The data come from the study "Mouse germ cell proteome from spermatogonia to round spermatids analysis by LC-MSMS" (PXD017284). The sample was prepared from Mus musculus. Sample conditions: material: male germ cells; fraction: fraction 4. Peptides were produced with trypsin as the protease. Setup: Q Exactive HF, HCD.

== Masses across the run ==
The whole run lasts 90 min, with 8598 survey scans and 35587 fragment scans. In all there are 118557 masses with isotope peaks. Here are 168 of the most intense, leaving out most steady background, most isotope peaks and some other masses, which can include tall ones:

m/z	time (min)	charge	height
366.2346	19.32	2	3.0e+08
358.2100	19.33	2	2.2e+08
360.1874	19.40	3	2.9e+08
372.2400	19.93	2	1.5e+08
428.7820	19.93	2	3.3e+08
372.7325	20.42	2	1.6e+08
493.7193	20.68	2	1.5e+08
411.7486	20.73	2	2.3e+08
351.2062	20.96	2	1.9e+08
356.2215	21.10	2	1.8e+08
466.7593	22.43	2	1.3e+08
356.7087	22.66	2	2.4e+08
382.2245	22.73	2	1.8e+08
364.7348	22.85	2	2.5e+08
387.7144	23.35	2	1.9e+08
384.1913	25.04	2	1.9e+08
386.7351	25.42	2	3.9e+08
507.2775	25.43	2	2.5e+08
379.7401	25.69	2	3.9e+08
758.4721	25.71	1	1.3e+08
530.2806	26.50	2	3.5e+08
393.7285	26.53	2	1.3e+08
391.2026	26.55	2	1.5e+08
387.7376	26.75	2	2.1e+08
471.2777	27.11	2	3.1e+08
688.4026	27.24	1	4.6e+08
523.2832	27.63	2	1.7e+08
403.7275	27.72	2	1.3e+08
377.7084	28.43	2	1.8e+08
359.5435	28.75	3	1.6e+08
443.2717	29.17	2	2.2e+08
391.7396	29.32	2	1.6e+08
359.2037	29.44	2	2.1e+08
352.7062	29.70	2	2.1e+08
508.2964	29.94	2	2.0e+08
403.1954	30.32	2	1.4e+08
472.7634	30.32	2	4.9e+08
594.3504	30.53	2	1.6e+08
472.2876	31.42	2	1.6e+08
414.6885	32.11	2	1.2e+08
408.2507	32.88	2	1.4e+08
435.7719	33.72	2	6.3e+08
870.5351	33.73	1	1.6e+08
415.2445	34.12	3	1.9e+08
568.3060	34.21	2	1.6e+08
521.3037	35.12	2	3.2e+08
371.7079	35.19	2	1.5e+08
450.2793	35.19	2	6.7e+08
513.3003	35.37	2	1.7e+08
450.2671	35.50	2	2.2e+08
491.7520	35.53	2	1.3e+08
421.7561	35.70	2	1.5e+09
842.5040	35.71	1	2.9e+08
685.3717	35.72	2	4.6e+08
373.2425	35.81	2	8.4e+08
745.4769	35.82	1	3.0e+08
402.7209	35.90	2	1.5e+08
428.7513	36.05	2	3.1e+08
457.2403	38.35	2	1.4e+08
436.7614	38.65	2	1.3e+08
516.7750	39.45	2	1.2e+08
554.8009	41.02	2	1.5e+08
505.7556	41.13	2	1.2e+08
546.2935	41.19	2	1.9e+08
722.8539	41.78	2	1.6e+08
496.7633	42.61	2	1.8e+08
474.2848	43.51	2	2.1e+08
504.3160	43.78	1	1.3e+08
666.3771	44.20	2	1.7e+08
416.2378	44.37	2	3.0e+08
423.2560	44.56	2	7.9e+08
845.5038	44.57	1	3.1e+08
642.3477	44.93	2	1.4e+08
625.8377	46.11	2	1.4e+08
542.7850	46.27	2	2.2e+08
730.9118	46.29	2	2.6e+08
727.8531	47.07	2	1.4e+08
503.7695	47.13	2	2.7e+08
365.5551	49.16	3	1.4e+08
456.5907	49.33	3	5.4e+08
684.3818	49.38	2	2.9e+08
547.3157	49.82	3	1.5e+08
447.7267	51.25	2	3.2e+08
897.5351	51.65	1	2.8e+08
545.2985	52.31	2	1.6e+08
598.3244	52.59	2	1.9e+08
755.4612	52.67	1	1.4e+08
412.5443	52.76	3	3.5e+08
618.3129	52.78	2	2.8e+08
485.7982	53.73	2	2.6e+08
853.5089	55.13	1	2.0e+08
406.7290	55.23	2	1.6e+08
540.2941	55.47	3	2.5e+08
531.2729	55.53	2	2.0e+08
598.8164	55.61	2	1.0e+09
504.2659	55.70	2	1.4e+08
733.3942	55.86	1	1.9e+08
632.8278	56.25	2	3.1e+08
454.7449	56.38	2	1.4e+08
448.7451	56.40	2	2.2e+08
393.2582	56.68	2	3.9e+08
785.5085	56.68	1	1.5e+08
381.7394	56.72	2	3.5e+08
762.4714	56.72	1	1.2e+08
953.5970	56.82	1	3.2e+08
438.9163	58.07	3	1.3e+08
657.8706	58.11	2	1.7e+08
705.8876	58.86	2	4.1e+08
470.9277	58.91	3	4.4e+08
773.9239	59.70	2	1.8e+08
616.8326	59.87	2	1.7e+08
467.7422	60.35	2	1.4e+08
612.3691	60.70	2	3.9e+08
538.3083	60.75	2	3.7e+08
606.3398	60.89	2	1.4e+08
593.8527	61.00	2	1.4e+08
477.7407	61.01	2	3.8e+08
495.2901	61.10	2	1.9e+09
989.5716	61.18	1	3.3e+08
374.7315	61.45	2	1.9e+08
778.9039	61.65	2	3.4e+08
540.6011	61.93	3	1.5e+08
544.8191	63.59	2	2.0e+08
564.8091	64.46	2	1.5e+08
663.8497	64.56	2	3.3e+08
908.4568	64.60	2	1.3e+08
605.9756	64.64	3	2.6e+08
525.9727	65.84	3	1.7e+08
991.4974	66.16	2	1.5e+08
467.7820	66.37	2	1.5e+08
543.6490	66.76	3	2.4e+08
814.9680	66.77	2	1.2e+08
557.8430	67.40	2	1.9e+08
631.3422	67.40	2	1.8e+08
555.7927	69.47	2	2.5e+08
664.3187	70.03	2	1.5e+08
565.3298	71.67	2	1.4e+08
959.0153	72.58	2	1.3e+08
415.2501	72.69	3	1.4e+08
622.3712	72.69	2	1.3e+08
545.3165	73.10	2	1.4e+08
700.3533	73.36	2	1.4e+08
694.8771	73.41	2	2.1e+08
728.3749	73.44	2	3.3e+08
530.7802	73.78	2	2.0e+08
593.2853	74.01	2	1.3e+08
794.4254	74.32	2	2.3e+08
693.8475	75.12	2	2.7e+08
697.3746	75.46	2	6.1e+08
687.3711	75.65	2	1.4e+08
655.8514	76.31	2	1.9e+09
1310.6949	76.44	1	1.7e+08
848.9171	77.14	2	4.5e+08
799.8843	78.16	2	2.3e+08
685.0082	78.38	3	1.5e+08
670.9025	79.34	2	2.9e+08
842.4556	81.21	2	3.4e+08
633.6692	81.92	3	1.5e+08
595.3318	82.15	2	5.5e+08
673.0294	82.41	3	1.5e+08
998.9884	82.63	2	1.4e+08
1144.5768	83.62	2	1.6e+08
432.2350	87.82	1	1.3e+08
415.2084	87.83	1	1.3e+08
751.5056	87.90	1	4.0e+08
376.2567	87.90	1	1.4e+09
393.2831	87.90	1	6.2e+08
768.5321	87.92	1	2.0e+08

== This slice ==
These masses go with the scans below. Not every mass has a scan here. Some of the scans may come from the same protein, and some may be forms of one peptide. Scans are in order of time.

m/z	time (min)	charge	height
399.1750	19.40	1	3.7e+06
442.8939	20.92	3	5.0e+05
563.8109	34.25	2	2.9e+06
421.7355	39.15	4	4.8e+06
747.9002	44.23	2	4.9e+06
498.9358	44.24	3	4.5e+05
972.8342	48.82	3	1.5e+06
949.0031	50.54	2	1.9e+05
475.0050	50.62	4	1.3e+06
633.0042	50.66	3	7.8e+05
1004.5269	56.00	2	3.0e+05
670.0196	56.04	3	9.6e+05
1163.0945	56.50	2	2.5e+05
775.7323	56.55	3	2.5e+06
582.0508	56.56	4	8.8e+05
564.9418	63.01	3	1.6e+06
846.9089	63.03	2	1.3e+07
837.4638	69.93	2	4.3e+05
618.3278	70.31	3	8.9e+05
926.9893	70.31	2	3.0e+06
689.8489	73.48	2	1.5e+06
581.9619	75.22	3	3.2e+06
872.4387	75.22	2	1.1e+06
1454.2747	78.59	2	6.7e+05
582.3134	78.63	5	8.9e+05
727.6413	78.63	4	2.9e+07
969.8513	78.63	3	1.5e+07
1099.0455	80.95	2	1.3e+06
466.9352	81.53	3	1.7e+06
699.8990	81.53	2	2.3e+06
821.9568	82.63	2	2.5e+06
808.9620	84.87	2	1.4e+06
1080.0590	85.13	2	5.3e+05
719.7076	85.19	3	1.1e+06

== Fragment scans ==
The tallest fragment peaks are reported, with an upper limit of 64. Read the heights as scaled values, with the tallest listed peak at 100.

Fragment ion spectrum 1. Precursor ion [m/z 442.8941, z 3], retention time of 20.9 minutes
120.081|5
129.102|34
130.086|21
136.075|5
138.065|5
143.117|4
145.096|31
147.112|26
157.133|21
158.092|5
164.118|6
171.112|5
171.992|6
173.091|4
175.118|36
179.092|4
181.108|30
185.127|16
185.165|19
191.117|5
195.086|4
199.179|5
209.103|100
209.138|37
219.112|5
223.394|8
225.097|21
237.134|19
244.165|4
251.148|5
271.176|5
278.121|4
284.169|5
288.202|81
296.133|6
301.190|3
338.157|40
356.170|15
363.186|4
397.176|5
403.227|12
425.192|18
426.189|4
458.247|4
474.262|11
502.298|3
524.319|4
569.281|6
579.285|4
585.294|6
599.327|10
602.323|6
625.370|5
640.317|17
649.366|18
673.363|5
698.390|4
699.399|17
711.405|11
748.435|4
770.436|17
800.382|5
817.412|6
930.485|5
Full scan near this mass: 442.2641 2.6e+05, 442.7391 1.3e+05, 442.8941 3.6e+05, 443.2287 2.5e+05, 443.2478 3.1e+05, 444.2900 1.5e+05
Fragment assignments:
| m/z | ion |
|---|---|
| 175.118 | y1 +R |
| 288.202 | y2 +L |
| 403.227 | y3 +D |
| 474.262 | y4 +A |
| 602.323 | y5 +Q |
| 817.412 | y7 +SQ |
| 930.485 | y8 +L |
| 173.091 | b2 +TA |
| 397.176 | b4 +SH |
| 363.186 | b7++ +LSQ |
| 158.092 | y1-NH3 |
| 271.176 | y2-NH3 |
| 585.294 | y5-NH3 |
| 800.382 | y7-NH3 |
| 569.281 | y10-NH3++ |
| 579.285 | b6-H2O |
| 145.096 | a2 |
| 278.121 | internal ASH-H2O |
| 296.133 | internal ASH |
Rank 1: TASHLSQQADLR, 0.99
Source protein: Dolichyl-diphosphooligosaccharide--protein glycosyltransferase subunit 2 (Rpn2, Q9DBG6)

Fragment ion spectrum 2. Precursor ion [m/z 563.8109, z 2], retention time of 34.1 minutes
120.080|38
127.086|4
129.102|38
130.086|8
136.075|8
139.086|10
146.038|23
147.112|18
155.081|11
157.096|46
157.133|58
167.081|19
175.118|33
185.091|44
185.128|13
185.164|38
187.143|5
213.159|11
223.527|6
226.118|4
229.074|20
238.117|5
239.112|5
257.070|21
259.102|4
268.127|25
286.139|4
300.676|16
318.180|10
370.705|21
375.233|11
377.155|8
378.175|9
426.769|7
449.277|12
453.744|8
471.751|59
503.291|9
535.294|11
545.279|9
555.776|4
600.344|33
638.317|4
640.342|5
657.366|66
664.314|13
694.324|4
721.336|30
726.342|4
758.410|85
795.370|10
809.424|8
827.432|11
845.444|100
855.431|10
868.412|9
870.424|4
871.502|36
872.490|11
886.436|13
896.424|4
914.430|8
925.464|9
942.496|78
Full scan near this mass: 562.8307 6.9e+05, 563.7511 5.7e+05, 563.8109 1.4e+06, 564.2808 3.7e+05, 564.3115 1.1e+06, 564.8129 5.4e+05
Fragment assignments:
| m/z | ion |
|---|---|
| 175.118 | y1 +R |
| 375.233 | y3 +SL |
| 503.291 | y4 +Q |
| 600.344 | y5 +P |
| 300.676 | y5++ |
| 657.366 | y6 +G |
| 758.410 | y7 +T |
| 845.444 | y8 +S |
| 942.496 | y9 +P |
| 471.751 | y9++ |
| 185.128 | b2 +AL |
| 640.342 | y6-NH3 |
| 370.705 | y7-H2O++ |
| 827.432 | y8-H2O |
| 925.464 | y9-NH3 |
| 157.133 | a2 |
| 127.086 | internal GP-CO |
| 155.081 | internal GP |
| 157.096 | internal PS-CO |
| 167.081 | internal PS-H2O |
| 185.091 | internal PS |
| 226.118 | internal PQ |
| 268.127 | internal PST-H2O |
| 286.139 | internal PST |
Rank 1: ALPSTGPQSLR, 0.99
Source protein: Sorting nexin-30 (Snx30, Q8CE50)

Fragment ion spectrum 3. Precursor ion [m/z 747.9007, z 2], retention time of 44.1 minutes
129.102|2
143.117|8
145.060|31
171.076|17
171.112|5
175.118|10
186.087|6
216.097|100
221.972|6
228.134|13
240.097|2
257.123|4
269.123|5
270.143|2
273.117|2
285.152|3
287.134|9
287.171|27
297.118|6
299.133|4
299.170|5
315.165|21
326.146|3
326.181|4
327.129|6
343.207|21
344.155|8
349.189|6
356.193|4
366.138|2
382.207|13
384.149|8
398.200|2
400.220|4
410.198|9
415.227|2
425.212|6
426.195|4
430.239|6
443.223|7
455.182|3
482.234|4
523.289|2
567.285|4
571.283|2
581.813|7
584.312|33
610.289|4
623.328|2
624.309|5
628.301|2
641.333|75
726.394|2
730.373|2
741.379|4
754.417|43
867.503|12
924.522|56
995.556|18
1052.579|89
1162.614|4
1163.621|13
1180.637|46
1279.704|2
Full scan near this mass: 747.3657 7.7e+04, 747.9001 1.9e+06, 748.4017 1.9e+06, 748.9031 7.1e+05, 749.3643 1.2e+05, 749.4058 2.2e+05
Fragment assignments:
| m/z | ion |
|---|---|
| 175.118 | y1 +R |
| 343.207 | y3 +PA |
| 430.239 | y4 +S |
| 584.312 | y6 +PG |
| 641.333 | y7 +G |
| 754.417 | y8 +L |
| 867.503 | y9 +L |
| 924.522 | y10 +G |
| 995.556 | y11 +A |
| 1052.579 | y12 +G |
| 1180.637 | y13 +Q |
| 1279.704 | y14 +V |
| 145.060 | b2 +SG |
| 216.097 | b3 +A |
| 315.165 | b4 +V |
| 443.223 | b5 +Q |
| 571.283 | b7 +GA |
| 628.301 | b8 +G |
| 741.379 | b9 +L |
| 326.181 | y3-NH3 |
| 567.285 | y6-NH3 |
| 623.328 | y7-H2O |
| 624.309 | y7-NH3 |
| 1163.621 | y13-NH3 |
| 581.813 | y13-H2O++ |
| 425.212 | b5-H2O |
| 426.195 | b5-NH3 |
| 482.234 | b6-H2O |
| 610.289 | b8-H2O |
| 287.171 | a4 |
| 415.227 | a5 |
| 143.117 | internal AV-CO |
| 171.112 | internal AV |
| 186.087 | internal QG |
| 228.134 | internal VQ |
| 257.123 | internal QGA |
| 299.133 | internal GPGS |
| 299.170 | internal AVQ |
| 356.193 | internal GAVQ |
| 410.198 | internal PGSPA |
Rank 1: SGAVQGAGLLGPGSPAR, 0.99
Source protein: SLAIN motif-containing protein 2 (Slain2, Q8CI08)

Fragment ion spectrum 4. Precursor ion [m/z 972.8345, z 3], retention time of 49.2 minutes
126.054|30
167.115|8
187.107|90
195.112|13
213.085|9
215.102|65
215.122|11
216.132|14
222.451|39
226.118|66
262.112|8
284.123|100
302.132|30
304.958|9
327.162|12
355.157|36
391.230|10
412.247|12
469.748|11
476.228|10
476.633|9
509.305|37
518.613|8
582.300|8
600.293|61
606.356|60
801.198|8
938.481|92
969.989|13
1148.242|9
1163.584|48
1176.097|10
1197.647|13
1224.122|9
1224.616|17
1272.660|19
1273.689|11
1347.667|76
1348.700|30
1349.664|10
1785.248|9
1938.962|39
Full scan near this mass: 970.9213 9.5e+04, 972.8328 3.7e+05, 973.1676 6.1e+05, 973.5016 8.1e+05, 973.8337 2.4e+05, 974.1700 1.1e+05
Fragment assignments:
| m/z | ion |
|---|---|
| 600.293 | y5 |
| 938.481 | y8 +PQI |
| 469.748 | y8++ |
| 1163.584 | y10 +PQ |
| 582.300 | y10++ |
| 1347.667 | y12 +PS |
| 1938.962 | y18 |
| 969.989 | y18++ |
| 1224.122 | y23++ |
| 1272.660 | y24++ +P |
| 215.102 | b2 +DV |
| 302.132 | b3 +S |
| 284.123 | b3-H2O |
| 355.157 | b4-H2O |
| 187.107 | a2 |
| 167.115 | internal PP-CO |
| 195.112 | internal PP |
| 216.132 | internal SK |
| 226.118 | internal QP |
| 327.162 | internal PTQ |
| 391.230 | internal PPPV |
| 509.305 | internal PPVSK |
| 606.356 | internal PPPVSK |
| 1224.616 | y23++ isotope |
Rank 1: DVSAPPPVSKPPAPTQPSPQPQIPC[Carbamidomethyl]PAR, 0.90
Source protein: Pyruvate dehydrogenase protein X component, mitochondrial (Pdhx, Q8BKZ9)

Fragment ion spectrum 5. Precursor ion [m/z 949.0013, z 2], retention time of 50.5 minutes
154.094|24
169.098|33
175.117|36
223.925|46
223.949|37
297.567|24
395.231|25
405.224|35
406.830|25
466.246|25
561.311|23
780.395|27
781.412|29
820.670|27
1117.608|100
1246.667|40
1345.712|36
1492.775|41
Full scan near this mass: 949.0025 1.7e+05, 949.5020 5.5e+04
Fragment assignments:
| m/z | ion |
|---|---|
| 175.117 | y1 +R |
| 466.246 | y4 +PGH |
| 1117.608 | y11 |
| 1246.667 | y12 +E |
| 1345.712 | y13 +V |
| 1492.775 | y14 +F |
| 169.098 | b2 +AP |
| 405.224 | b4 +VH |
| 780.395 | b7 +FVE |
Rank 1: APVHFVEPLSPTGVPGHR, 0.90
Source protein: Calmodulin-regulated spectrin-associated protein 1 (Camsap1, A2AHC3)

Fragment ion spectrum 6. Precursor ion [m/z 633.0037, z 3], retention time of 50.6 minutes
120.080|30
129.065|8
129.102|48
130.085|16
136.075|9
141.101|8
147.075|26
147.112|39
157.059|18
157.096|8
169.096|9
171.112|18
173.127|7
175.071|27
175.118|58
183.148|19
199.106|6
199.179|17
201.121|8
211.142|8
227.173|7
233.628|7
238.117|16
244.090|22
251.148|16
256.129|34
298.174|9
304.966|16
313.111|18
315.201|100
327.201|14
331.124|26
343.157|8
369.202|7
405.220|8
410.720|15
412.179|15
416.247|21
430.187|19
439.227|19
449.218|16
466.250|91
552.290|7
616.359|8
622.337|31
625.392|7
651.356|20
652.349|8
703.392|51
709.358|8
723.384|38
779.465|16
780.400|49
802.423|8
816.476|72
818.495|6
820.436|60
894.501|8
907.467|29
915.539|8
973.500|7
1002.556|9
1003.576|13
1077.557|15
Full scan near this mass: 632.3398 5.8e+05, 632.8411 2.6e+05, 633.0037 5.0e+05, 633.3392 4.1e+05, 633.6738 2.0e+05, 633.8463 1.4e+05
Same neutral mass as scan 5, in a different charge state and at about the same time. Recurring here: scan 5's b2, b4, b7, y1 and y4.
Fragment assignments:
| m/z | ion |
|---|---|
| 175.118 | y1 +R |
| 369.202 | y3 +GH |
| 466.250 | y4 +P |
| 233.628 | y4++ |
| 622.337 | y6 +GV |
| 723.384 | y7 +T |
| 820.436 | y8 +P |
| 410.720 | y8++ |
| 907.467 | y9 +S |
| 169.096 | b2 +AP |
| 405.220 | b4 +VH |
| 552.290 | b5 +F |
| 651.356 | b6 +V |
| 780.400 | b7 +E |
| 439.227 | b8++ +P |
| 1077.557 | b10 +LS |
| 449.218 | y4-NH3 |
| 802.423 | y8-H2O |
| 1002.556 | y10-H2O |
| 141.101 | a2 |
| 238.117 | internal PTG-H2O |
| 256.129 | internal PTG |
| 298.174 | internal PLS |
| 343.157 | internal SPTG |
| 709.358 | internal PVHFVE |
| 120.080 | immonium F |
Rank 1: APVHFVEPLSPTGVPGHR, 0.99
Source protein: Calmodulin-regulated spectrin-associated protein 1 (Camsap1, A2AHC3)
Likely also present: SSSSVLSSLTPAK, charge 2, m/z 632.34; its peaks: y1 147.112, b2 175.071, y3 315.201, y4 416.247, y6 616.359, y7 703.392, y8 816.476, y9 915.539

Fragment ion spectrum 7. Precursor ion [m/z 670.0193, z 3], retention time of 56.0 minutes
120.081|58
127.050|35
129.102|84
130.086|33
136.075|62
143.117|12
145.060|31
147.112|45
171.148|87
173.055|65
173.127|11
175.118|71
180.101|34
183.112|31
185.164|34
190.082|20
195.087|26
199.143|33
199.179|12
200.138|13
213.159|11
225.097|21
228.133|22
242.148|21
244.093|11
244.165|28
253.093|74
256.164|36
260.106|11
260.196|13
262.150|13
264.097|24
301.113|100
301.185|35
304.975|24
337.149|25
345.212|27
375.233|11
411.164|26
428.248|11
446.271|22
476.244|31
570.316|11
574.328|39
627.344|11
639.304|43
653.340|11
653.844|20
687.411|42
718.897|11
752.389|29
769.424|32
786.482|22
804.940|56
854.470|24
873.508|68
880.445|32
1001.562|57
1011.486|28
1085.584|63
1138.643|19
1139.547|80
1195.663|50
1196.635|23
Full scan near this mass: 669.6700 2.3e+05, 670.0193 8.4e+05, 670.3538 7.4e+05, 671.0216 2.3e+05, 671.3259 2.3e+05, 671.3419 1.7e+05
Fragment assignments:
| m/z | ion |
|---|---|
| 175.118 | y1 +R |
| 262.150 | y2 +S |
| 375.233 | y3 +L |
| 446.271 | y4 +A |
| 574.328 | y5 +Q |
| 687.411 | y6 +I |
| 786.482 | y7 +V |
| 873.508 | y8 +S |
| 1001.562 | y9 +Q |
| 718.897 | y13++ |
| 769.424 | y14++ +T |
| 804.940 | y15++ +A |
| 854.470 | y16++ +V |
| 173.055 | b2 +GD |
| 301.113 | b3 +Q |
| 653.844 | y12-NH3++ |
| 145.060 | a2 |
| 428.248 | internal QSVI |
Rank 1: GDQVATLQGHQSVIQALSR, 0.99
Source protein: Calmodulin-regulated spectrin-associated protein 1 (Camsap1, A2AHC3)
Likely also present: VVGAMQLYSVDR, charge 2, m/z 669.34; its peaks: b2 199.143, b3 256.164, y4 476.244, y5 639.304, y6 752.389, y7 880.445, y8 1011.486, y10 1139.547

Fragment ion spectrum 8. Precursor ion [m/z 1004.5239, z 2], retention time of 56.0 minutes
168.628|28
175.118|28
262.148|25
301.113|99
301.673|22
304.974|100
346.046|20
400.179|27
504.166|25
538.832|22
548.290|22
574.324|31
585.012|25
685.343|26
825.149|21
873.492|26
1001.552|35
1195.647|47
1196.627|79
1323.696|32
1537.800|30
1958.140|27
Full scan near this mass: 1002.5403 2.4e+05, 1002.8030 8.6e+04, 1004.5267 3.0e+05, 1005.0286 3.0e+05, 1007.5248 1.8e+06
The same neutral mass as scan 7, in a different charge state and at about the same time. Recurring here: scan 7's b3, y1, y2, y5, y8 and y9.
Fragment assignments:
| m/z | ion |
|---|---|
| 175.118 | y1 +R |
| 262.148 | y2 +S |
| 574.324 | y5 +QAL |
| 873.492 | y8 +SVI |
| 1001.552 | y9 +Q |
| 1195.647 | y11 +GH |
| 1323.696 | y12 +Q |
| 301.113 | b3 +GDQ |
| 400.179 | b4 +V |
| 685.343 | b7 +ATL |
Rank 1: GDQVATLQGHQSVIQALSR, 0.90
Source protein: Calmodulin-regulated spectrin-associated protein 1 (Camsap1, A2AHC3)

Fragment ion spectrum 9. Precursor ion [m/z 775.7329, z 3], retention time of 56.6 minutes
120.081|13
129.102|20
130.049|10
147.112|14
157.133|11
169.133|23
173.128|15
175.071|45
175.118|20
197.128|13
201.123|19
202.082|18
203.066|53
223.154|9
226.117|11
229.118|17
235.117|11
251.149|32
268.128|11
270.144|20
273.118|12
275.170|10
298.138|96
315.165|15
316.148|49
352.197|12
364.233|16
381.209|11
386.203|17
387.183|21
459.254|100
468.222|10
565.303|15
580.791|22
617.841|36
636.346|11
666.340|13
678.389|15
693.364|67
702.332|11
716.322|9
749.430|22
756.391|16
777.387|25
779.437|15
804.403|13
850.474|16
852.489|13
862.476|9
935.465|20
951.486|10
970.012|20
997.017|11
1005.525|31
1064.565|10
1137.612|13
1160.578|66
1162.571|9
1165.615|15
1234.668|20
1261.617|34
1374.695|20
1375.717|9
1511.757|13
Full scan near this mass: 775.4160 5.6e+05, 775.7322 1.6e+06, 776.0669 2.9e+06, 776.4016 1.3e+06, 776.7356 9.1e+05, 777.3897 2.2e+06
Fragment assignments:
| m/z | ion |
|---|---|
| 147.112 | y1 +K |
| 275.170 | y3 +AG |
| 459.254 | y5 +PS |
| 693.364 | y7 +PH |
| 935.465 | y9 +NQ |
| 1160.578 | y11 +PQ |
| 580.791 | y11++ |
| 1261.617 | y12 +T |
| 1374.695 | y13 +L |
| 1511.757 | y14 +H |
| 756.391 | y14++ |
| 970.012 | y18++ |
| 1005.525 | y19++ +A |
| 203.066 | b2 +DS |
| 316.148 | b3 +L |
| 387.183 | b4 +A |
| 951.486 | b9 |
| 1064.565 | b10 +L |
| 1165.615 | b11 +T |
| 129.102 | y1-H2O |
| 804.403 | y8-NH3 |
| 997.017 | y19-NH3++ |
| 298.138 | b3-H2O |
| 175.071 | a2 |
| 173.128 | internal SL-CO |
| 201.123 | internal SL |
| 202.082 | internal SN |
| 223.154 | internal IH-CO |
| 226.117 | internal PQ |
| 235.117 | internal PH |
| 251.149 | internal IH |
| 273.118 | internal ASN |
| 315.165 | internal SNI |
| 352.197 | internal HLT |
| 364.233 | internal IIH |
| 386.203 | internal LASN |
| 702.332 | internal PQNQPH |
Rank 1: DSLASNIIHLTPQNQPHPSAGK, 0.99
Source protein: Calmodulin-regulated spectrin-associated protein 1 (Camsap1, A2AHC3)

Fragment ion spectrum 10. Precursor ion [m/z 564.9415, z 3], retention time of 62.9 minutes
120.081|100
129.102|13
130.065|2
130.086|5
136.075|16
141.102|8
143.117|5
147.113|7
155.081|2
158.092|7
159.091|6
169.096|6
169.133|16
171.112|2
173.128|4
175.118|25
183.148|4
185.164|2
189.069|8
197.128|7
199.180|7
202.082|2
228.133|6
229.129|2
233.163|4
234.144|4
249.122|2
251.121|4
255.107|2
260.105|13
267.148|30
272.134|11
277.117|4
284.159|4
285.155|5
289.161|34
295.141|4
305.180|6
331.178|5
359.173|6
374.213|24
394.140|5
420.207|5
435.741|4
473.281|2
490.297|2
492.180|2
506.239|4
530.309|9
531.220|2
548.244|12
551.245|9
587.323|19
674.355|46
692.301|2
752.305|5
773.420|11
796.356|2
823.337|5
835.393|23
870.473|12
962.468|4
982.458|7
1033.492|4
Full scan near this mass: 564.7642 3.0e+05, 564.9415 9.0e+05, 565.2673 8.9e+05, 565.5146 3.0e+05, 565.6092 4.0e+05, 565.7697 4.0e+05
Fragment assignments:
| m/z | ion |
|---|---|
| 175.118 | y1 +R |
| 374.213 | y4 +GAA |
| 473.281 | y5 +V |
| 587.323 | y7 +GG |
| 674.355 | y8 +S |
| 773.420 | y9 +V |
| 870.473 | y10 +P |
| 435.741 | y10++ |
| 189.069 | b2 +MG |
| 260.105 | b3 +A |
| 359.173 | b4 +V |
| 506.239 | b5 +F |
| 752.305 | b7 +MD |
| 823.337 | b8 +A |
| 158.092 | y1-NH3 |
| 229.129 | y2-NH3 |
| 331.178 | a4 |
| 141.102 | internal AP-CO |
| 143.117 | internal AV-CO |
| 169.096 | internal AP |
| 169.133 | internal PV-CO |
| 171.112 | internal AV |
| 197.128 | internal PV |
| 202.082 | internal SGG |
| 228.133 | internal GAV |
| 284.159 | internal PVS |
| 285.155 | internal GVGA |
| 394.140 | internal FMD |
| 120.081 | immonium F |
Rank 1: MGAVFMDAPVSGGVGAAR, 0.99
Source protein: 3-hydroxyisobutyrate dehydrogenase, mitochondrial (Hibadh, Q99L13)
Likely also present: FFGNLMDASK, charge 2, m/z 565.27; its peaks: y1 147.113, y2 234.144, b2 295.141, y3 305.180, y4 420.207, y5 551.245, y8 835.393, y9 982.458

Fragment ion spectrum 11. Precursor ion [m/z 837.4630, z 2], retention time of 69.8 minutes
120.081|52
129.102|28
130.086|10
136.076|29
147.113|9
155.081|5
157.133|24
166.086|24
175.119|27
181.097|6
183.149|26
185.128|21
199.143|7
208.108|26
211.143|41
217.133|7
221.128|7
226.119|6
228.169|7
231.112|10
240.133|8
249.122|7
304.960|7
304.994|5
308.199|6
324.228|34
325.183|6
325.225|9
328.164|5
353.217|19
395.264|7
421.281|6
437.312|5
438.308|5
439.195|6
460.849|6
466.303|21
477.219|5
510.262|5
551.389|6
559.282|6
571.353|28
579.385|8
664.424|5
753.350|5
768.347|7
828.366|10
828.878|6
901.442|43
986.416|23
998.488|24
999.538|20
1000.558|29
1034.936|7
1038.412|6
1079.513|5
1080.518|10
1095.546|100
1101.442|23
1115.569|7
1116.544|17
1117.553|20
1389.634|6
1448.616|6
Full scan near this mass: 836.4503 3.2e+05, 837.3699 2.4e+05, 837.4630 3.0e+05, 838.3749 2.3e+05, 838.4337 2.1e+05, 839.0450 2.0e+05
Fragment assignments:
| m/z | ion |
|---|---|
| 147.113 | y1 +K |
| 901.442 | y9 |
| 998.488 | y10 +P |
| 1095.546 | y11 +P |
| 240.133 | b3 +AAP |
| 353.217 | b4 +L |
| 466.303 | b5 +L |
| 579.385 | b6 +L |
| 129.102 | y1-H2O |
| 130.086 | y1-NH3 |
| 325.225 | a4 |
| 438.308 | a5 |
| 551.389 | a6 |
| 324.228 | internal PLL |
| 395.264 | internal APLL |
| 421.281 | internal LLPP |
| 437.312 | internal PLLL |
Rank 1: AAPLLLPPPPAAMETGK, 0.90
Source protein: Serine/threonine-protein kinase 35 (Stk35, Q80ZW0)

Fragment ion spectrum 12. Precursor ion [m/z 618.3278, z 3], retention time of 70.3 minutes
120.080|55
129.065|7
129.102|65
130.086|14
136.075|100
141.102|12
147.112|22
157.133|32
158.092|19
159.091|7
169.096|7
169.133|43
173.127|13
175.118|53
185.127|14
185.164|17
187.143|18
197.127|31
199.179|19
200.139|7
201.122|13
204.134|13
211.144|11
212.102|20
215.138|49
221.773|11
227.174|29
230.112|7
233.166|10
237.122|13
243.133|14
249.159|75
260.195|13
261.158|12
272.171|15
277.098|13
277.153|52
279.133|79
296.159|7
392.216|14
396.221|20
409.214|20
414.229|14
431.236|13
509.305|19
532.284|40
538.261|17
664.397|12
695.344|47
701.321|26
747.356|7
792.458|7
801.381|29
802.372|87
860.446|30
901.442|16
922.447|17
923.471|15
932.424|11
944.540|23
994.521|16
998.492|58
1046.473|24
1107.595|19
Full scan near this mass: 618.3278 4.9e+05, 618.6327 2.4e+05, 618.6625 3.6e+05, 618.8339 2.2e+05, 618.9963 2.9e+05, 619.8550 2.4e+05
Fragment assignments:
| m/z | ion |
|---|---|
| 175.118 | y1 +R |
| 409.214 | y3 +AY |
| 538.261 | y4 +E |
| 701.321 | y5 +Y |
| 802.372 | y6 +T |
| 901.442 | y7 +V |
| 998.492 | y8 +P |
| 185.127 | b2 +AL |
| 414.229 | b4 +QT |
| 158.092 | y1-NH3 |
| 296.159 | b3-NH3 |
| 396.221 | b4-H2O |
| 509.305 | b5-H2O |
| 157.133 | a2 |
| 136.075 | immonium Y |
Rank 1: ALQTILSQPVTYEAYR, 0.99
Source protein: Bcl-2-like protein 13 (Bcl2l13, P59017)

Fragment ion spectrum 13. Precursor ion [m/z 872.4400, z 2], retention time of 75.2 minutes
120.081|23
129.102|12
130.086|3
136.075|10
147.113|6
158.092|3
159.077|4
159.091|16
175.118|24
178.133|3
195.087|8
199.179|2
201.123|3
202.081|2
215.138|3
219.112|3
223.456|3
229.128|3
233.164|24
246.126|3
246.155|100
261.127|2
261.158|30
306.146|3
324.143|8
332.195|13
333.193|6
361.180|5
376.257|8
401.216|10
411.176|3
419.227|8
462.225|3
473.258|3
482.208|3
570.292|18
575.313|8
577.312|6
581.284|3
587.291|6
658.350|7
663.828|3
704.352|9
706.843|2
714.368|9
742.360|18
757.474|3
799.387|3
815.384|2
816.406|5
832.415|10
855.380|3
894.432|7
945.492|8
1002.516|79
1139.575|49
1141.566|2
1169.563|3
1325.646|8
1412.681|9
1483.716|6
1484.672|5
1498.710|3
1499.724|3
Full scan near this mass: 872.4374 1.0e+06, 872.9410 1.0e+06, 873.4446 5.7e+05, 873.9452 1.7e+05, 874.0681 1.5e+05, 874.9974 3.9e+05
Fragment assignments:
| m/z | ion |
|---|---|
| 175.118 | y1 +R |
| 246.155 | y2 +A |
| 361.180 | y3 +D |
| 462.225 | y4 +T |
| 575.313 | y5 +L |
| 704.352 | y6 +E |
| 832.415 | y7 +Q |
| 945.492 | y8 +L |
| 1002.516 | y9 +G |
| 1139.575 | y10 +H |
| 570.292 | y10++ |
| 1325.646 | y11 +W |
| 1412.681 | y12 +S |
| 706.843 | y12++ |
| 1483.716 | y13 +A |
| 261.158 | b2 +LF |
| 332.195 | b3 +A |
| 419.227 | b4 +S |
| 742.360 | b6 +WH |
| 799.387 | b7 +G |
| 1169.563 | b10 +LQE |
| 1498.710 | b13 +LTD |
| 158.092 | y1-NH3 |
| 229.128 | y2-NH3 |
| 815.384 | y7-NH3 |
| 401.216 | b4-H2O |
| 587.291 | b5-H2O |
| 233.164 | a2 |
| 714.368 | a6 |
| 1141.566 | a10 |
| 159.077 | internal AS |
| 195.087 | internal HG |
| 215.138 | internal LT |
| 219.112 | internal FA |
| 324.143 | internal WH |
| 411.176 | internal SWH |
| 482.208 | internal ASWH |
| 120.081 | immonium F |
| 159.091 | immonium W |
| 1499.724 | b13 isotope |
Rank 1: LFASWHGLQELTDAR, 0.99
Source protein: IQ calmodulin-binding motif-containing protein 1 (Iqcb1, Q8BP00)

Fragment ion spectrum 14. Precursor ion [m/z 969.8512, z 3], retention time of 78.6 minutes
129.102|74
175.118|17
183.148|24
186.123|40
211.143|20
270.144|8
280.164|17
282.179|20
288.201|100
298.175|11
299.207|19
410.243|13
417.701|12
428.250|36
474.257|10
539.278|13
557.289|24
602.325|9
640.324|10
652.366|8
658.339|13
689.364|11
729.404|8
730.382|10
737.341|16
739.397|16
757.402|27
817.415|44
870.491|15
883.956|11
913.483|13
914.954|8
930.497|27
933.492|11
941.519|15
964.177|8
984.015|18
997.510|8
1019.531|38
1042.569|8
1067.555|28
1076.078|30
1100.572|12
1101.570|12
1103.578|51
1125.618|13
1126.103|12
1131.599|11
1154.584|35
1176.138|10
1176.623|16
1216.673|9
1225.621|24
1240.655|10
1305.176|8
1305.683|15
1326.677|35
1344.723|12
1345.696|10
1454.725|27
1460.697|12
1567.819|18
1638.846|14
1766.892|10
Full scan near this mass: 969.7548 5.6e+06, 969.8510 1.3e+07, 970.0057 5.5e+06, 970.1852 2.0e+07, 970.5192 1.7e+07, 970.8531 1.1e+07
Relative to scan 1, this peptide measures about 1580.87 Da heavier. Recurring here: scan 1's y1, y2, y5, y7 and y8.
Fragment assignments:
| m/z | ion |
|---|---|
| 175.118 | y1 +R |
| 288.201 | y2 +L |
| 602.325 | y5 +QAD |
| 730.382 | y6 +Q |
| 817.415 | y7 +S |
| 930.497 | y8 +L |
| 1067.555 | y9 +H |
| 1154.584 | y10 +S |
| 1225.621 | y11 +A |
| 1326.677 | y12 +T |
| 1454.725 | y13 +Q |
| 1567.819 | y14 +L |
| 1638.846 | y15 +A |
| 1766.892 | y16 +Q |
| 883.956 | y16++ |
| 933.492 | y17++ +V |
| 984.015 | y18++ +T |
| 1019.531 | y19++ +A |
| 1076.078 | y20++ +L |
| 1125.618 | y21++ +V |
| 1176.138 | y22++ +T |
| 1240.655 | y23++ +E |
| 1305.176 | y24++ +E |
| 299.207 | b3 +LGK |
| 428.250 | b4 +E |
| 557.289 | b5 +E |
| 658.339 | b6 +T |
| 757.402 | b7 +V |
| 870.491 | b8 +L |
| 941.519 | b9 +A |
| 1042.569 | b10 +T |
| 913.483 | y8-NH3 |
| 282.179 | b3-NH3 |
| 410.243 | b4-H2O |
| 539.278 | b5-H2O |
| 270.144 | b5-H2O++ |
| 640.324 | b6-H2O |
| 739.397 | b7-H2O |
| 964.177 | prec-NH3+++ |
| 186.123 | internal GK |
| 1305.683 | y24++ isotope |
Rank 1: LGKEETVLATVQALQTASHLSQQADLR, 0.99
Source protein: Dolichyl-diphosphooligosaccharide--protein glycosyltransferase subunit 2 (Rpn2, Q9DBG6)

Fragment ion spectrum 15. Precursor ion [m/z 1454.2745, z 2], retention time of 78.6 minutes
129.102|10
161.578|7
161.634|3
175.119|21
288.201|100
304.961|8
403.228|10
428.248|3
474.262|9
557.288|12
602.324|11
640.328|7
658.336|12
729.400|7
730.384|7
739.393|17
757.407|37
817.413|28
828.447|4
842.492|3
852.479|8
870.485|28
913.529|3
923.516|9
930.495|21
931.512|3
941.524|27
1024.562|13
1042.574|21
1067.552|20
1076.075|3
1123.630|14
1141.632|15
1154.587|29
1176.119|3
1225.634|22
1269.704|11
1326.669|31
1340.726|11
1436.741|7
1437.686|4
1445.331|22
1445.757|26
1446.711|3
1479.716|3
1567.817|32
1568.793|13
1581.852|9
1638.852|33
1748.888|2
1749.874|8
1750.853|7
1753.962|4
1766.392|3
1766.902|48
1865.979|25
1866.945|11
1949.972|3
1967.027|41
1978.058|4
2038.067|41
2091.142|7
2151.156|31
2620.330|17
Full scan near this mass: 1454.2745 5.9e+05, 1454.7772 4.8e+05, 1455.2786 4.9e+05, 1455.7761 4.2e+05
The same neutral mass as scan 14, at another charge and at about the same time. The peaks in common include that scan's y10, y11, y12, y14, y15, y16, y20++ and y22++.
Fragment assignments:
| m/z | ion |
|---|---|
| 175.119 | y1 +R |
| 288.201 | y2 +L |
| 403.228 | y3 +D |
| 474.262 | y4 +A |
| 602.324 | y5 +Q |
| 730.384 | y6 +Q |
| 817.413 | y7 +S |
| 930.495 | y8 +L |
| 1067.552 | y9 +H |
| 1154.587 | y10 +S |
| 1225.634 | y11 +A |
| 1326.669 | y12 +T |
| 1567.817 | y14 +LQ |
| 1638.852 | y15 +A |
| 1766.902 | y16 +Q |
| 1865.979 | y17 +V |
| 1967.027 | y18 +T |
| 2038.067 | y19 +A |
| 2151.156 | y20 +L |
| 1076.075 | y20++ |
| 1176.119 | y22++ +TV |
| 428.248 | b4 |
| 557.288 | b5 +E |
| 658.336 | b6 +T |
| 757.407 | b7 +V |
| 870.485 | b8 +L |
| 941.524 | b9 +A |
| 1042.574 | b10 +T |
| 1141.632 | b11 +V |
| 1269.704 | b12 +Q |
| 1340.726 | b13 +A |
| 1753.962 | b17 |
| 1978.058 | b19 +SH |
| 2091.142 | b20 +L |
| 2620.330 | b25 |
| 1436.741 | y13-H2O |
| 1437.686 | y13-NH3 |
| 1748.888 | y16-H2O |
| 1749.874 | y16-NH3 |
| 1949.972 | y18-NH3 |
| 640.328 | b6-H2O |
| 739.393 | b7-H2O |
| 852.479 | b8-H2O |
| 923.516 | b9-H2O |
| 1024.562 | b10-H2O |
| 1123.630 | b11-H2O |
| 842.492 | a8 |
| 913.529 | a9 |
| 1445.757 | prec-NH3++ |
Rank 1: LGKEETVLATVQALQTASHLSQQADLR, 0.99
Source protein: Dolichyl-diphosphooligosaccharide--protein glycosyltransferase subunit 2 (Rpn2, Q9DBG6)

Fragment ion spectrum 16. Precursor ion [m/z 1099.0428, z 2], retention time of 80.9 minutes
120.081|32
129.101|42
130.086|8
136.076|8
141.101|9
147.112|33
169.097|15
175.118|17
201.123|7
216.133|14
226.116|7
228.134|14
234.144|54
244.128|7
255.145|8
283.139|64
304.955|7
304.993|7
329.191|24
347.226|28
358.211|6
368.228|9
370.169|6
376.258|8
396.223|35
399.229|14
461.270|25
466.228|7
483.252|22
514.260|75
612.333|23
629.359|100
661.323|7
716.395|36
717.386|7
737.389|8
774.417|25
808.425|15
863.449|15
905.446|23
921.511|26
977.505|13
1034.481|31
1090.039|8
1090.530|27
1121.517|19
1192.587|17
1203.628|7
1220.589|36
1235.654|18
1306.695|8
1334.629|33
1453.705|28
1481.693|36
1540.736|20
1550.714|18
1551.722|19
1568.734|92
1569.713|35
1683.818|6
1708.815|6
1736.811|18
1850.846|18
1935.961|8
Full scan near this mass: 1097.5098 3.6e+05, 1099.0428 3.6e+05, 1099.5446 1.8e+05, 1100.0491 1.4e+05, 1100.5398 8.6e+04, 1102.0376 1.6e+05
Fragment assignments:
| m/z | ion |
|---|---|
| 147.112 | y1 +K |
| 234.144 | y2 +S |
| 347.226 | y3 +L |
| 461.270 | y4 +N |
| 629.359 | y6 +PA |
| 716.395 | y7 +S |
| 863.449 | y8 +F |
| 977.505 | y9 +N |
| 1683.818 | y15 |
| 399.229 | b3 +RLE |
| 514.260 | b4 +D |
| 661.323 | b5 +F |
| 774.417 | b6 +L |
| 905.446 | b7 +M |
| 1034.481 | b8 +E |
| 1121.517 | b9 +S |
| 1220.589 | b10 +V |
| 1334.629 | b11 +N |
| 1481.693 | b12 +F |
| 1568.734 | b13 +S |
| 1736.811 | b15 +PA |
| 1850.846 | b16 +N |
| 129.101 | y1-H2O |
| 130.086 | y1-NH3 |
| 216.133 | y2-H2O |
| 612.333 | y6-NH3 |
| 1550.714 | b13-H2O |
| 1551.722 | b13-NH3 |
| 1192.587 | a10 |
| 1453.705 | a12 |
| 1540.736 | a13 |
| 1708.815 | a15 |
| 1090.039 | prec-H2O++ |
| 1090.530 | prec-NH3++ |
| 141.101 | internal PA-CO |
| 169.097 | internal PA |
| 201.123 | internal LS |
| 228.134 | internal NL |
| 283.139 | internal PAN |
| 370.169 | internal SPAN |
| 396.223 | internal PANL |
| 483.252 | internal PANLS |
| 120.081 | immonium F |
Rank 1: RLEDFLMESVNFSPANLSK, 0.99
Source protein: HAUS augmin-like complex subunit 1 (Haus1, Q8BHX1)

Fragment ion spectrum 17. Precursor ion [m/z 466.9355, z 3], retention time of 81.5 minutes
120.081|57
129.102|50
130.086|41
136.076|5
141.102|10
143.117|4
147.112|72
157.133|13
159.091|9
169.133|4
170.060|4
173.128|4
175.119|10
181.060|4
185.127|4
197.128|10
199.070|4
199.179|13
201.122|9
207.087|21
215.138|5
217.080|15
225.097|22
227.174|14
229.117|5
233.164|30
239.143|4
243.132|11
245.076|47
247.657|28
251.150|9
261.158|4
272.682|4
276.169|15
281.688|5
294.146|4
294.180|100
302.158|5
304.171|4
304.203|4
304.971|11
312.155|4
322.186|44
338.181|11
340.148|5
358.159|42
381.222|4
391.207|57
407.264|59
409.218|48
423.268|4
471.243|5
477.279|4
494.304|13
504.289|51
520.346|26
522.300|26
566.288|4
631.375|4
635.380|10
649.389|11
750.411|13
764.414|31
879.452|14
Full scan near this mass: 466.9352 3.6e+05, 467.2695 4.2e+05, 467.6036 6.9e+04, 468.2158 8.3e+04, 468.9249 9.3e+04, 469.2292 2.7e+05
Fragment assignments:
| m/z | ion |
|---|---|
| 147.112 | y1 +K |
| 294.180 | y2 +F |
| 407.264 | y3 +L |
| 520.346 | y4 +I |
| 649.389 | y5 +E |
| 764.414 | y6 +D |
| 185.127 | b2 +AL |
| 322.186 | b3 +H |
| 409.218 | b4 +S |
| 522.300 | b5 +I |
| 635.380 | b6 +L |
| 750.411 | b7 +D |
| 879.452 | b8 +E |
| 129.102 | y1-H2O |
| 130.086 | y1-NH3 |
| 276.169 | y2-H2O |
| 631.375 | y5-H2O |
| 391.207 | b4-H2O |
| 504.289 | b5-H2O |
| 157.133 | a2 |
| 381.222 | a4 |
| 494.304 | a5 |
| 173.128 | internal SI-CO |
| 199.179 | internal IL-CO |
| 201.122 | internal SI |
| 207.087 | internal HS-H2O |
| 215.138 | internal EI-CO |
| 217.080 | internal DE-CO |
| 225.097 | internal HS |
| 227.174 | internal IL |
| 229.117 | internal LD |
| 233.164 | internal LF-CO |
| 243.132 | internal EI |
| 245.076 | internal DE |
| 251.150 | internal LH |
| 261.158 | internal LF |
| 338.181 | internal LHS |
| 340.148 | internal LDE-H2O |
| 358.159 | internal LDE |
| 471.243 | internal ILDE |
| 120.081 | immonium F |
Rank 1: ALHSILDEILFK, 0.99
Source protein: IQ calmodulin-binding motif-containing protein 1 (Iqcb1, Q8BP00)

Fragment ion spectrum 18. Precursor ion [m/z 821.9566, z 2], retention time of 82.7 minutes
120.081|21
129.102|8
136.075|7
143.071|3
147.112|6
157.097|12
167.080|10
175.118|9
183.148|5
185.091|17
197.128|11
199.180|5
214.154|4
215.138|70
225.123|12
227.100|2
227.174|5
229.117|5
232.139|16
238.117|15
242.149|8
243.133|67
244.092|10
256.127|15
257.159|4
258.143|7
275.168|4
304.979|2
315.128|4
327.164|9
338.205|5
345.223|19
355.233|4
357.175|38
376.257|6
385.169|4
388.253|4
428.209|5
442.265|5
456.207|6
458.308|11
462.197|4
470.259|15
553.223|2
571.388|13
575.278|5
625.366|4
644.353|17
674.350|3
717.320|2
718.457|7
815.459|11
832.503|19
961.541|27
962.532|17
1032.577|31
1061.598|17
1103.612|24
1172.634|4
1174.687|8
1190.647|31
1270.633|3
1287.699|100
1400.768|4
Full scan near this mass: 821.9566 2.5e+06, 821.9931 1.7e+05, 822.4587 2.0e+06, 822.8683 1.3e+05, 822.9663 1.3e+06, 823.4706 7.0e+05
Fragment assignments:
| m/z | ion |
|---|---|
| 175.118 | y1 +R |
| 232.139 | y2 +G |
| 345.223 | y3 +L |
| 458.308 | y4 +I |
| 571.388 | y5 +L |
| 718.457 | y6 +F |
| 832.503 | y7 +N |
| 961.541 | y8 +E |
| 1032.577 | y9 +A |
| 1103.612 | y10 +A |
| 1190.647 | y11 +S |
| 1287.699 | y12 +P |
| 644.353 | y12++ |
| 243.133 | b2 +EL |
| 1172.634 | y11-H2O |
| 225.123 | b2-H2O |
| 338.205 | b3-H2O |
| 215.138 | a2 |
| 157.097 | internal PS-CO |
| 167.080 | internal PS-H2O |
| 185.091 | internal PS |
| 199.180 | internal LL-CO |
| 227.174 | internal LL |
| 238.117 | internal PSA-H2O |
| 244.092 | internal EN |
| 256.127 | internal PSA |
| 315.128 | internal AEN |
| 327.164 | internal PSAA |
| 456.207 | internal PSAAE |
| 462.197 | internal AENF |
| 120.081 | immonium F |
Rank 1: ELLPSAAENFLILGR, 0.99
Source protein: IQ calmodulin-binding motif-containing protein 1 (Iqcb1, Q8BP00)

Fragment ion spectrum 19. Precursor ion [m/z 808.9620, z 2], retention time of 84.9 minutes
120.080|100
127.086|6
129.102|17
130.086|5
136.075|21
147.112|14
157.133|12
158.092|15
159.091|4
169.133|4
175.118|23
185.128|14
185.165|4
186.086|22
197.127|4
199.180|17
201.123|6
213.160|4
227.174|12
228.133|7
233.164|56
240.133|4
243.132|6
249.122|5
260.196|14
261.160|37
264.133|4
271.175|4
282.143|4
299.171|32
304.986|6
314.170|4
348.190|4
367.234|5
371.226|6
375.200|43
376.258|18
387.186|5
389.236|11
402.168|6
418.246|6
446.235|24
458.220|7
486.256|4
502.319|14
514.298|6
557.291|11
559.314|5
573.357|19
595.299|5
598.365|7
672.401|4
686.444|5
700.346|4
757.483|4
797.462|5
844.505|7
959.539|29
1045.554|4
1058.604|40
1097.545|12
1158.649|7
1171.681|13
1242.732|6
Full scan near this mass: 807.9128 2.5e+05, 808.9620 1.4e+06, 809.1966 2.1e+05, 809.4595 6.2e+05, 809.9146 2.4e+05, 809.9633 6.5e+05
Fragment assignments:
| m/z | ion |
|---|---|
| 147.112 | y1 +K |
| 260.196 | y2 +I |
| 389.236 | y3 +E |
| 502.319 | y4 +L |
| 573.357 | y5 +A |
| 686.444 | y6 +I |
| 757.483 | y7 +A |
| 844.505 | y8 +S |
| 959.539 | y9 +D |
| 1058.604 | y10 +V |
| 1171.681 | y11 +L |
| 1242.732 | y12 +A |
| 261.160 | b2 +FL |
| 375.200 | b3 +N |
| 446.235 | b4 +A |
| 559.314 | b5 +L |
| 129.102 | y1-H2O |
| 130.086 | y1-NH3 |
| 371.226 | y3-H2O |
| 233.164 | a2 |
| 157.133 | internal AL-CO |
| 158.092 | internal NA-CO |
| 185.128 | internal AL |
| 185.165 | internal LV-CO |
| 186.086 | internal NA |
| 213.160 | internal LV |
| 228.133 | internal LN |
| 243.132 | internal LE |
| 299.171 | internal LNA |
| 314.170 | internal ALE |
| 387.186 | internal DSAI |
| 120.080 | immonium F |
Rank 1: FLNALVDSAIALEIK, 0.99
Source protein: HAUS augmin-like complex subunit 1 (Haus1, Q8BHX1)

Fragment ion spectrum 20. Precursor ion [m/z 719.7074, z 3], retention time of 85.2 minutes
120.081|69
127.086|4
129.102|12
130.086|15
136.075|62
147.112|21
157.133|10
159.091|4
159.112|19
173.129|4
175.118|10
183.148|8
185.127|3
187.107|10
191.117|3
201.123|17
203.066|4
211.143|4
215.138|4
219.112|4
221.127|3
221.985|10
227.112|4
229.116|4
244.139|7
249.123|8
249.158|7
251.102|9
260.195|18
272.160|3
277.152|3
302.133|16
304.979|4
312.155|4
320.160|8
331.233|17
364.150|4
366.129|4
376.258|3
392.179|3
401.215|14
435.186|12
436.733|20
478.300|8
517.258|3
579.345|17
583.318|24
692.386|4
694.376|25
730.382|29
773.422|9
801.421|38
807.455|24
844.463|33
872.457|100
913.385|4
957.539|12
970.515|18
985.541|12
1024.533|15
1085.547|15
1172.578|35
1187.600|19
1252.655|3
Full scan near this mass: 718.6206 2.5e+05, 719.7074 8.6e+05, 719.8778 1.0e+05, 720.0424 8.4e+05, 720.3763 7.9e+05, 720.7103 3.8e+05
Fragment assignments:
| m/z | ion |
|---|---|
| 147.112 | y1 +K |
| 260.195 | y2 +L |
| 331.233 | y3 +A |
| 478.300 | y4 +F |
| 579.345 | y5 +T |
| 694.376 | y6 +D |
| 807.455 | y7 +L |
| 970.515 | y8 +Y |
| 1085.547 | y9 +D |
| 1172.578 | y10 +S |
| 244.139 | b2 +SR |
| 583.318 | b5 +PLE |
| 730.382 | b6 +F |
| 801.421 | b7 +A |
| 401.215 | b7++ |
| 872.457 | b8 +A |
| 436.733 | b8++ |
| 985.541 | b9 +I |
| 1187.600 | b11 +SD |
| 129.102 | y1-H2O |
| 130.086 | y1-NH3 |
| 227.112 | b2-NH3 |
| 773.422 | a7 |
| 844.463 | a8 |
| 157.133 | internal AI-CO |
| 173.129 | internal IS-CO |
| 183.148 | internal PL-CO |
| 185.127 | internal AI |
| 191.117 | internal FA-CO |
| 201.123 | internal IS |
| 203.066 | internal SD |
| 211.143 | internal PL |
| 219.112 | internal FA |
| 221.127 | internal TF-CO |
| 229.116 | internal LD |
| 249.123 | internal TF |
| 249.158 | internal YL-CO |
| 272.160 | internal AIS |
| 277.152 | internal YL |
| 320.160 | internal TFA |
| 364.150 | internal DTF |
| 366.129 | internal SDY |
| 392.179 | internal DYL |
| 435.186 | internal DTFA |
| 120.081 | immonium F |
| 136.075 | immonium Y |
Rank 1: SRPLEFAAISDYLDTFALK, 0.99
Source protein: Sorting nexin-30 (Snx30, Q8CE50)

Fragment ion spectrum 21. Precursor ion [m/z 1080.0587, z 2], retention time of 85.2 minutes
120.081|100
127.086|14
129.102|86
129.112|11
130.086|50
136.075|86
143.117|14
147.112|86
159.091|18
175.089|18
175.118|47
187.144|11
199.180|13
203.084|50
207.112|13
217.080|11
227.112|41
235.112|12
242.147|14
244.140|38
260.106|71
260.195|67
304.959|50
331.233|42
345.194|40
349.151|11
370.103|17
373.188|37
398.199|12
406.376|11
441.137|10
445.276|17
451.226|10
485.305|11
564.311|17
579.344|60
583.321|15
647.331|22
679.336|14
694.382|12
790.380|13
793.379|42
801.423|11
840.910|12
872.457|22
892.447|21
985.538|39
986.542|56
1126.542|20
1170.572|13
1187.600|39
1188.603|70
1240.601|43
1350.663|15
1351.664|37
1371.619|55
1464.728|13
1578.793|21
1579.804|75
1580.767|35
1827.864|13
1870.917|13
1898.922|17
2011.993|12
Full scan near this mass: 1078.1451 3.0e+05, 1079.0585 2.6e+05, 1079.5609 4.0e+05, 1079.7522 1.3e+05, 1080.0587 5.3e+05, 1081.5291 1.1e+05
Fragment assignments:
| m/z | ion |
|---|---|
| 147.112 | y1 +K |
| 260.195 | y2 +L |
| 331.233 | y3 +A |
| 579.344 | y5 +TF |
| 694.382 | y6 +D |
| 244.140 | b2 +SR |
| 583.321 | b5 +PLE |
| 801.423 | b7 +FA |
| 872.457 | b8 +A |
| 985.538 | b9 +I |
| 1187.600 | b11 +SD |
| 1350.663 | b12 +Y |
| 1578.793 | b14 +LD |
| 129.102 | y1-H2O |
| 130.086 | y1-NH3 |
| 227.112 | b2-NH3 |
| 1170.572 | b11-NH3 |
| 120.081 | immonium F |
| 129.112 | immonium R |
| 136.075 | immonium Y |
| 986.542 | b9 isotope |
| 1188.603 | b11 isotope |
| 1351.664 | b12 isotope |
| 1579.804 | b14 isotope |
Rank 1: SRPLEFAAISDYLDTFALK with an M+2 precursor, 0.99
Source protein: Sorting nexin-30 (Snx30, Q8CE50)

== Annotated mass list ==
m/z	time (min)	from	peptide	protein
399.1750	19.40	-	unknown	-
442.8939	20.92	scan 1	TASHLSQQADLR	Rpn2
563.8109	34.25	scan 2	ALPSTGPQSLR	Snx30
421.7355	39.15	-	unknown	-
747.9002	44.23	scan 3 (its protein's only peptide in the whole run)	SGAVQGAGLLGPGSPAR	Slain2 (rests on one peptide)
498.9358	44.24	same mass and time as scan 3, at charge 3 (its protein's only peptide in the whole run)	SGAVQGAGLLGPGSPAR	Slain2 (rests on one peptide)
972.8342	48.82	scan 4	DVSAPPPVSKPPAPTQPSPQPQIPC[Carbamidomethyl]PAR	Pdhx
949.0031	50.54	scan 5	APVHFVEPLSPTGVPGHR	Camsap1
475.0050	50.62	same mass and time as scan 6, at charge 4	APVHFVEPLSPTGVPGHR	Camsap1
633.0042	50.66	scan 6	APVHFVEPLSPTGVPGHR	Camsap1
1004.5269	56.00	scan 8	GDQVATLQGHQSVIQALSR	Camsap1
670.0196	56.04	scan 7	GDQVATLQGHQSVIQALSR	Camsap1
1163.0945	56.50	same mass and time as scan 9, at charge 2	DSLASNIIHLTPQNQPHPSAGK	Camsap1
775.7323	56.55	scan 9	DSLASNIIHLTPQNQPHPSAGK	Camsap1
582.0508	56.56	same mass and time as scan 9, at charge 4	DSLASNIIHLTPQNQPHPSAGK	Camsap1
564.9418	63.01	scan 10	MGAVFMDAPVSGGVGAAR	Hibadh
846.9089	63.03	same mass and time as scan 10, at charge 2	MGAVFMDAPVSGGVGAAR	Hibadh
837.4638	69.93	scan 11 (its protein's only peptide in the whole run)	AAPLLLPPPPAAMETGK	Stk35 (rests on one peptide)
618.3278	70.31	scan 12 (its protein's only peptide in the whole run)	ALQTILSQPVTYEAYR	Bcl2l13 (rests on one peptide)
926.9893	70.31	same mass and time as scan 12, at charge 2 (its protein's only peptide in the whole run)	ALQTILSQPVTYEAYR	Bcl2l13 (rests on one peptide)
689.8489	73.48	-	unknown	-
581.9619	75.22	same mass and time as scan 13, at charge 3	LFASWHGLQELTDAR	Iqcb1
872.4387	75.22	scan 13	LFASWHGLQELTDAR	Iqcb1
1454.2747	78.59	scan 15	LGKEETVLATVQALQTASHLSQQADLR	Rpn2
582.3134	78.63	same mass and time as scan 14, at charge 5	LGKEETVLATVQALQTASHLSQQADLR	Rpn2
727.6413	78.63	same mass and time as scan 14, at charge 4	LGKEETVLATVQALQTASHLSQQADLR	Rpn2
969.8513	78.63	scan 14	LGKEETVLATVQALQTASHLSQQADLR	Rpn2
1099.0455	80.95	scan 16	RLEDFLMESVNFSPANLSK	Haus1
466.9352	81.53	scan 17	ALHSILDEILFK	Iqcb1
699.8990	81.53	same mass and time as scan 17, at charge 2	ALHSILDEILFK	Iqcb1
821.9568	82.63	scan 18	ELLPSAAENFLILGR	Iqcb1
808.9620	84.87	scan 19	FLNALVDSAIALEIK	Haus1
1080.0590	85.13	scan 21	SRPLEFAAISDYLDTFALK with an M+2 precursor	Snx30
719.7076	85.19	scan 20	SRPLEFAAISDYLDTFALK	Snx30

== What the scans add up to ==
- Scans 1, 14 and 15: 2 peptides of Dolichyl-diphosphooligosaccharide--protein glycosyltransferase subunit 2 (Rpn2, Q9DBG6). These scans cover residues 152-178 of its 631 residues.
- Scans 2, 20 and 21: 2 peptides of Sorting nexin-30 (Snx30, Q8CE50). These scans cover residues 8-18 and 237-255 of its 437 residues.
- Scans 5, 6, 7, 8 and 9: 3 peptides of Calmodulin-regulated spectrin-associated protein 1 (Camsap1, A2AHC3). These scans cover residues 97-115, 501-522 and 1060-1077 of its 1581 residues.
- Scans 13, 17 and 18: 3 peptides of IQ calmodulin-binding motif-containing protein 1 (Iqcb1, Q8BP00). These scans cover residues 106-120, 206-217 and 440-454 of its 598 residues.
- Scans 16 and 19: 2 peptides of HAUS augmin-like complex subunit 1 (Haus1, Q8BHX1). These scans cover residues 71-89 and 94-108 of its 278 residues.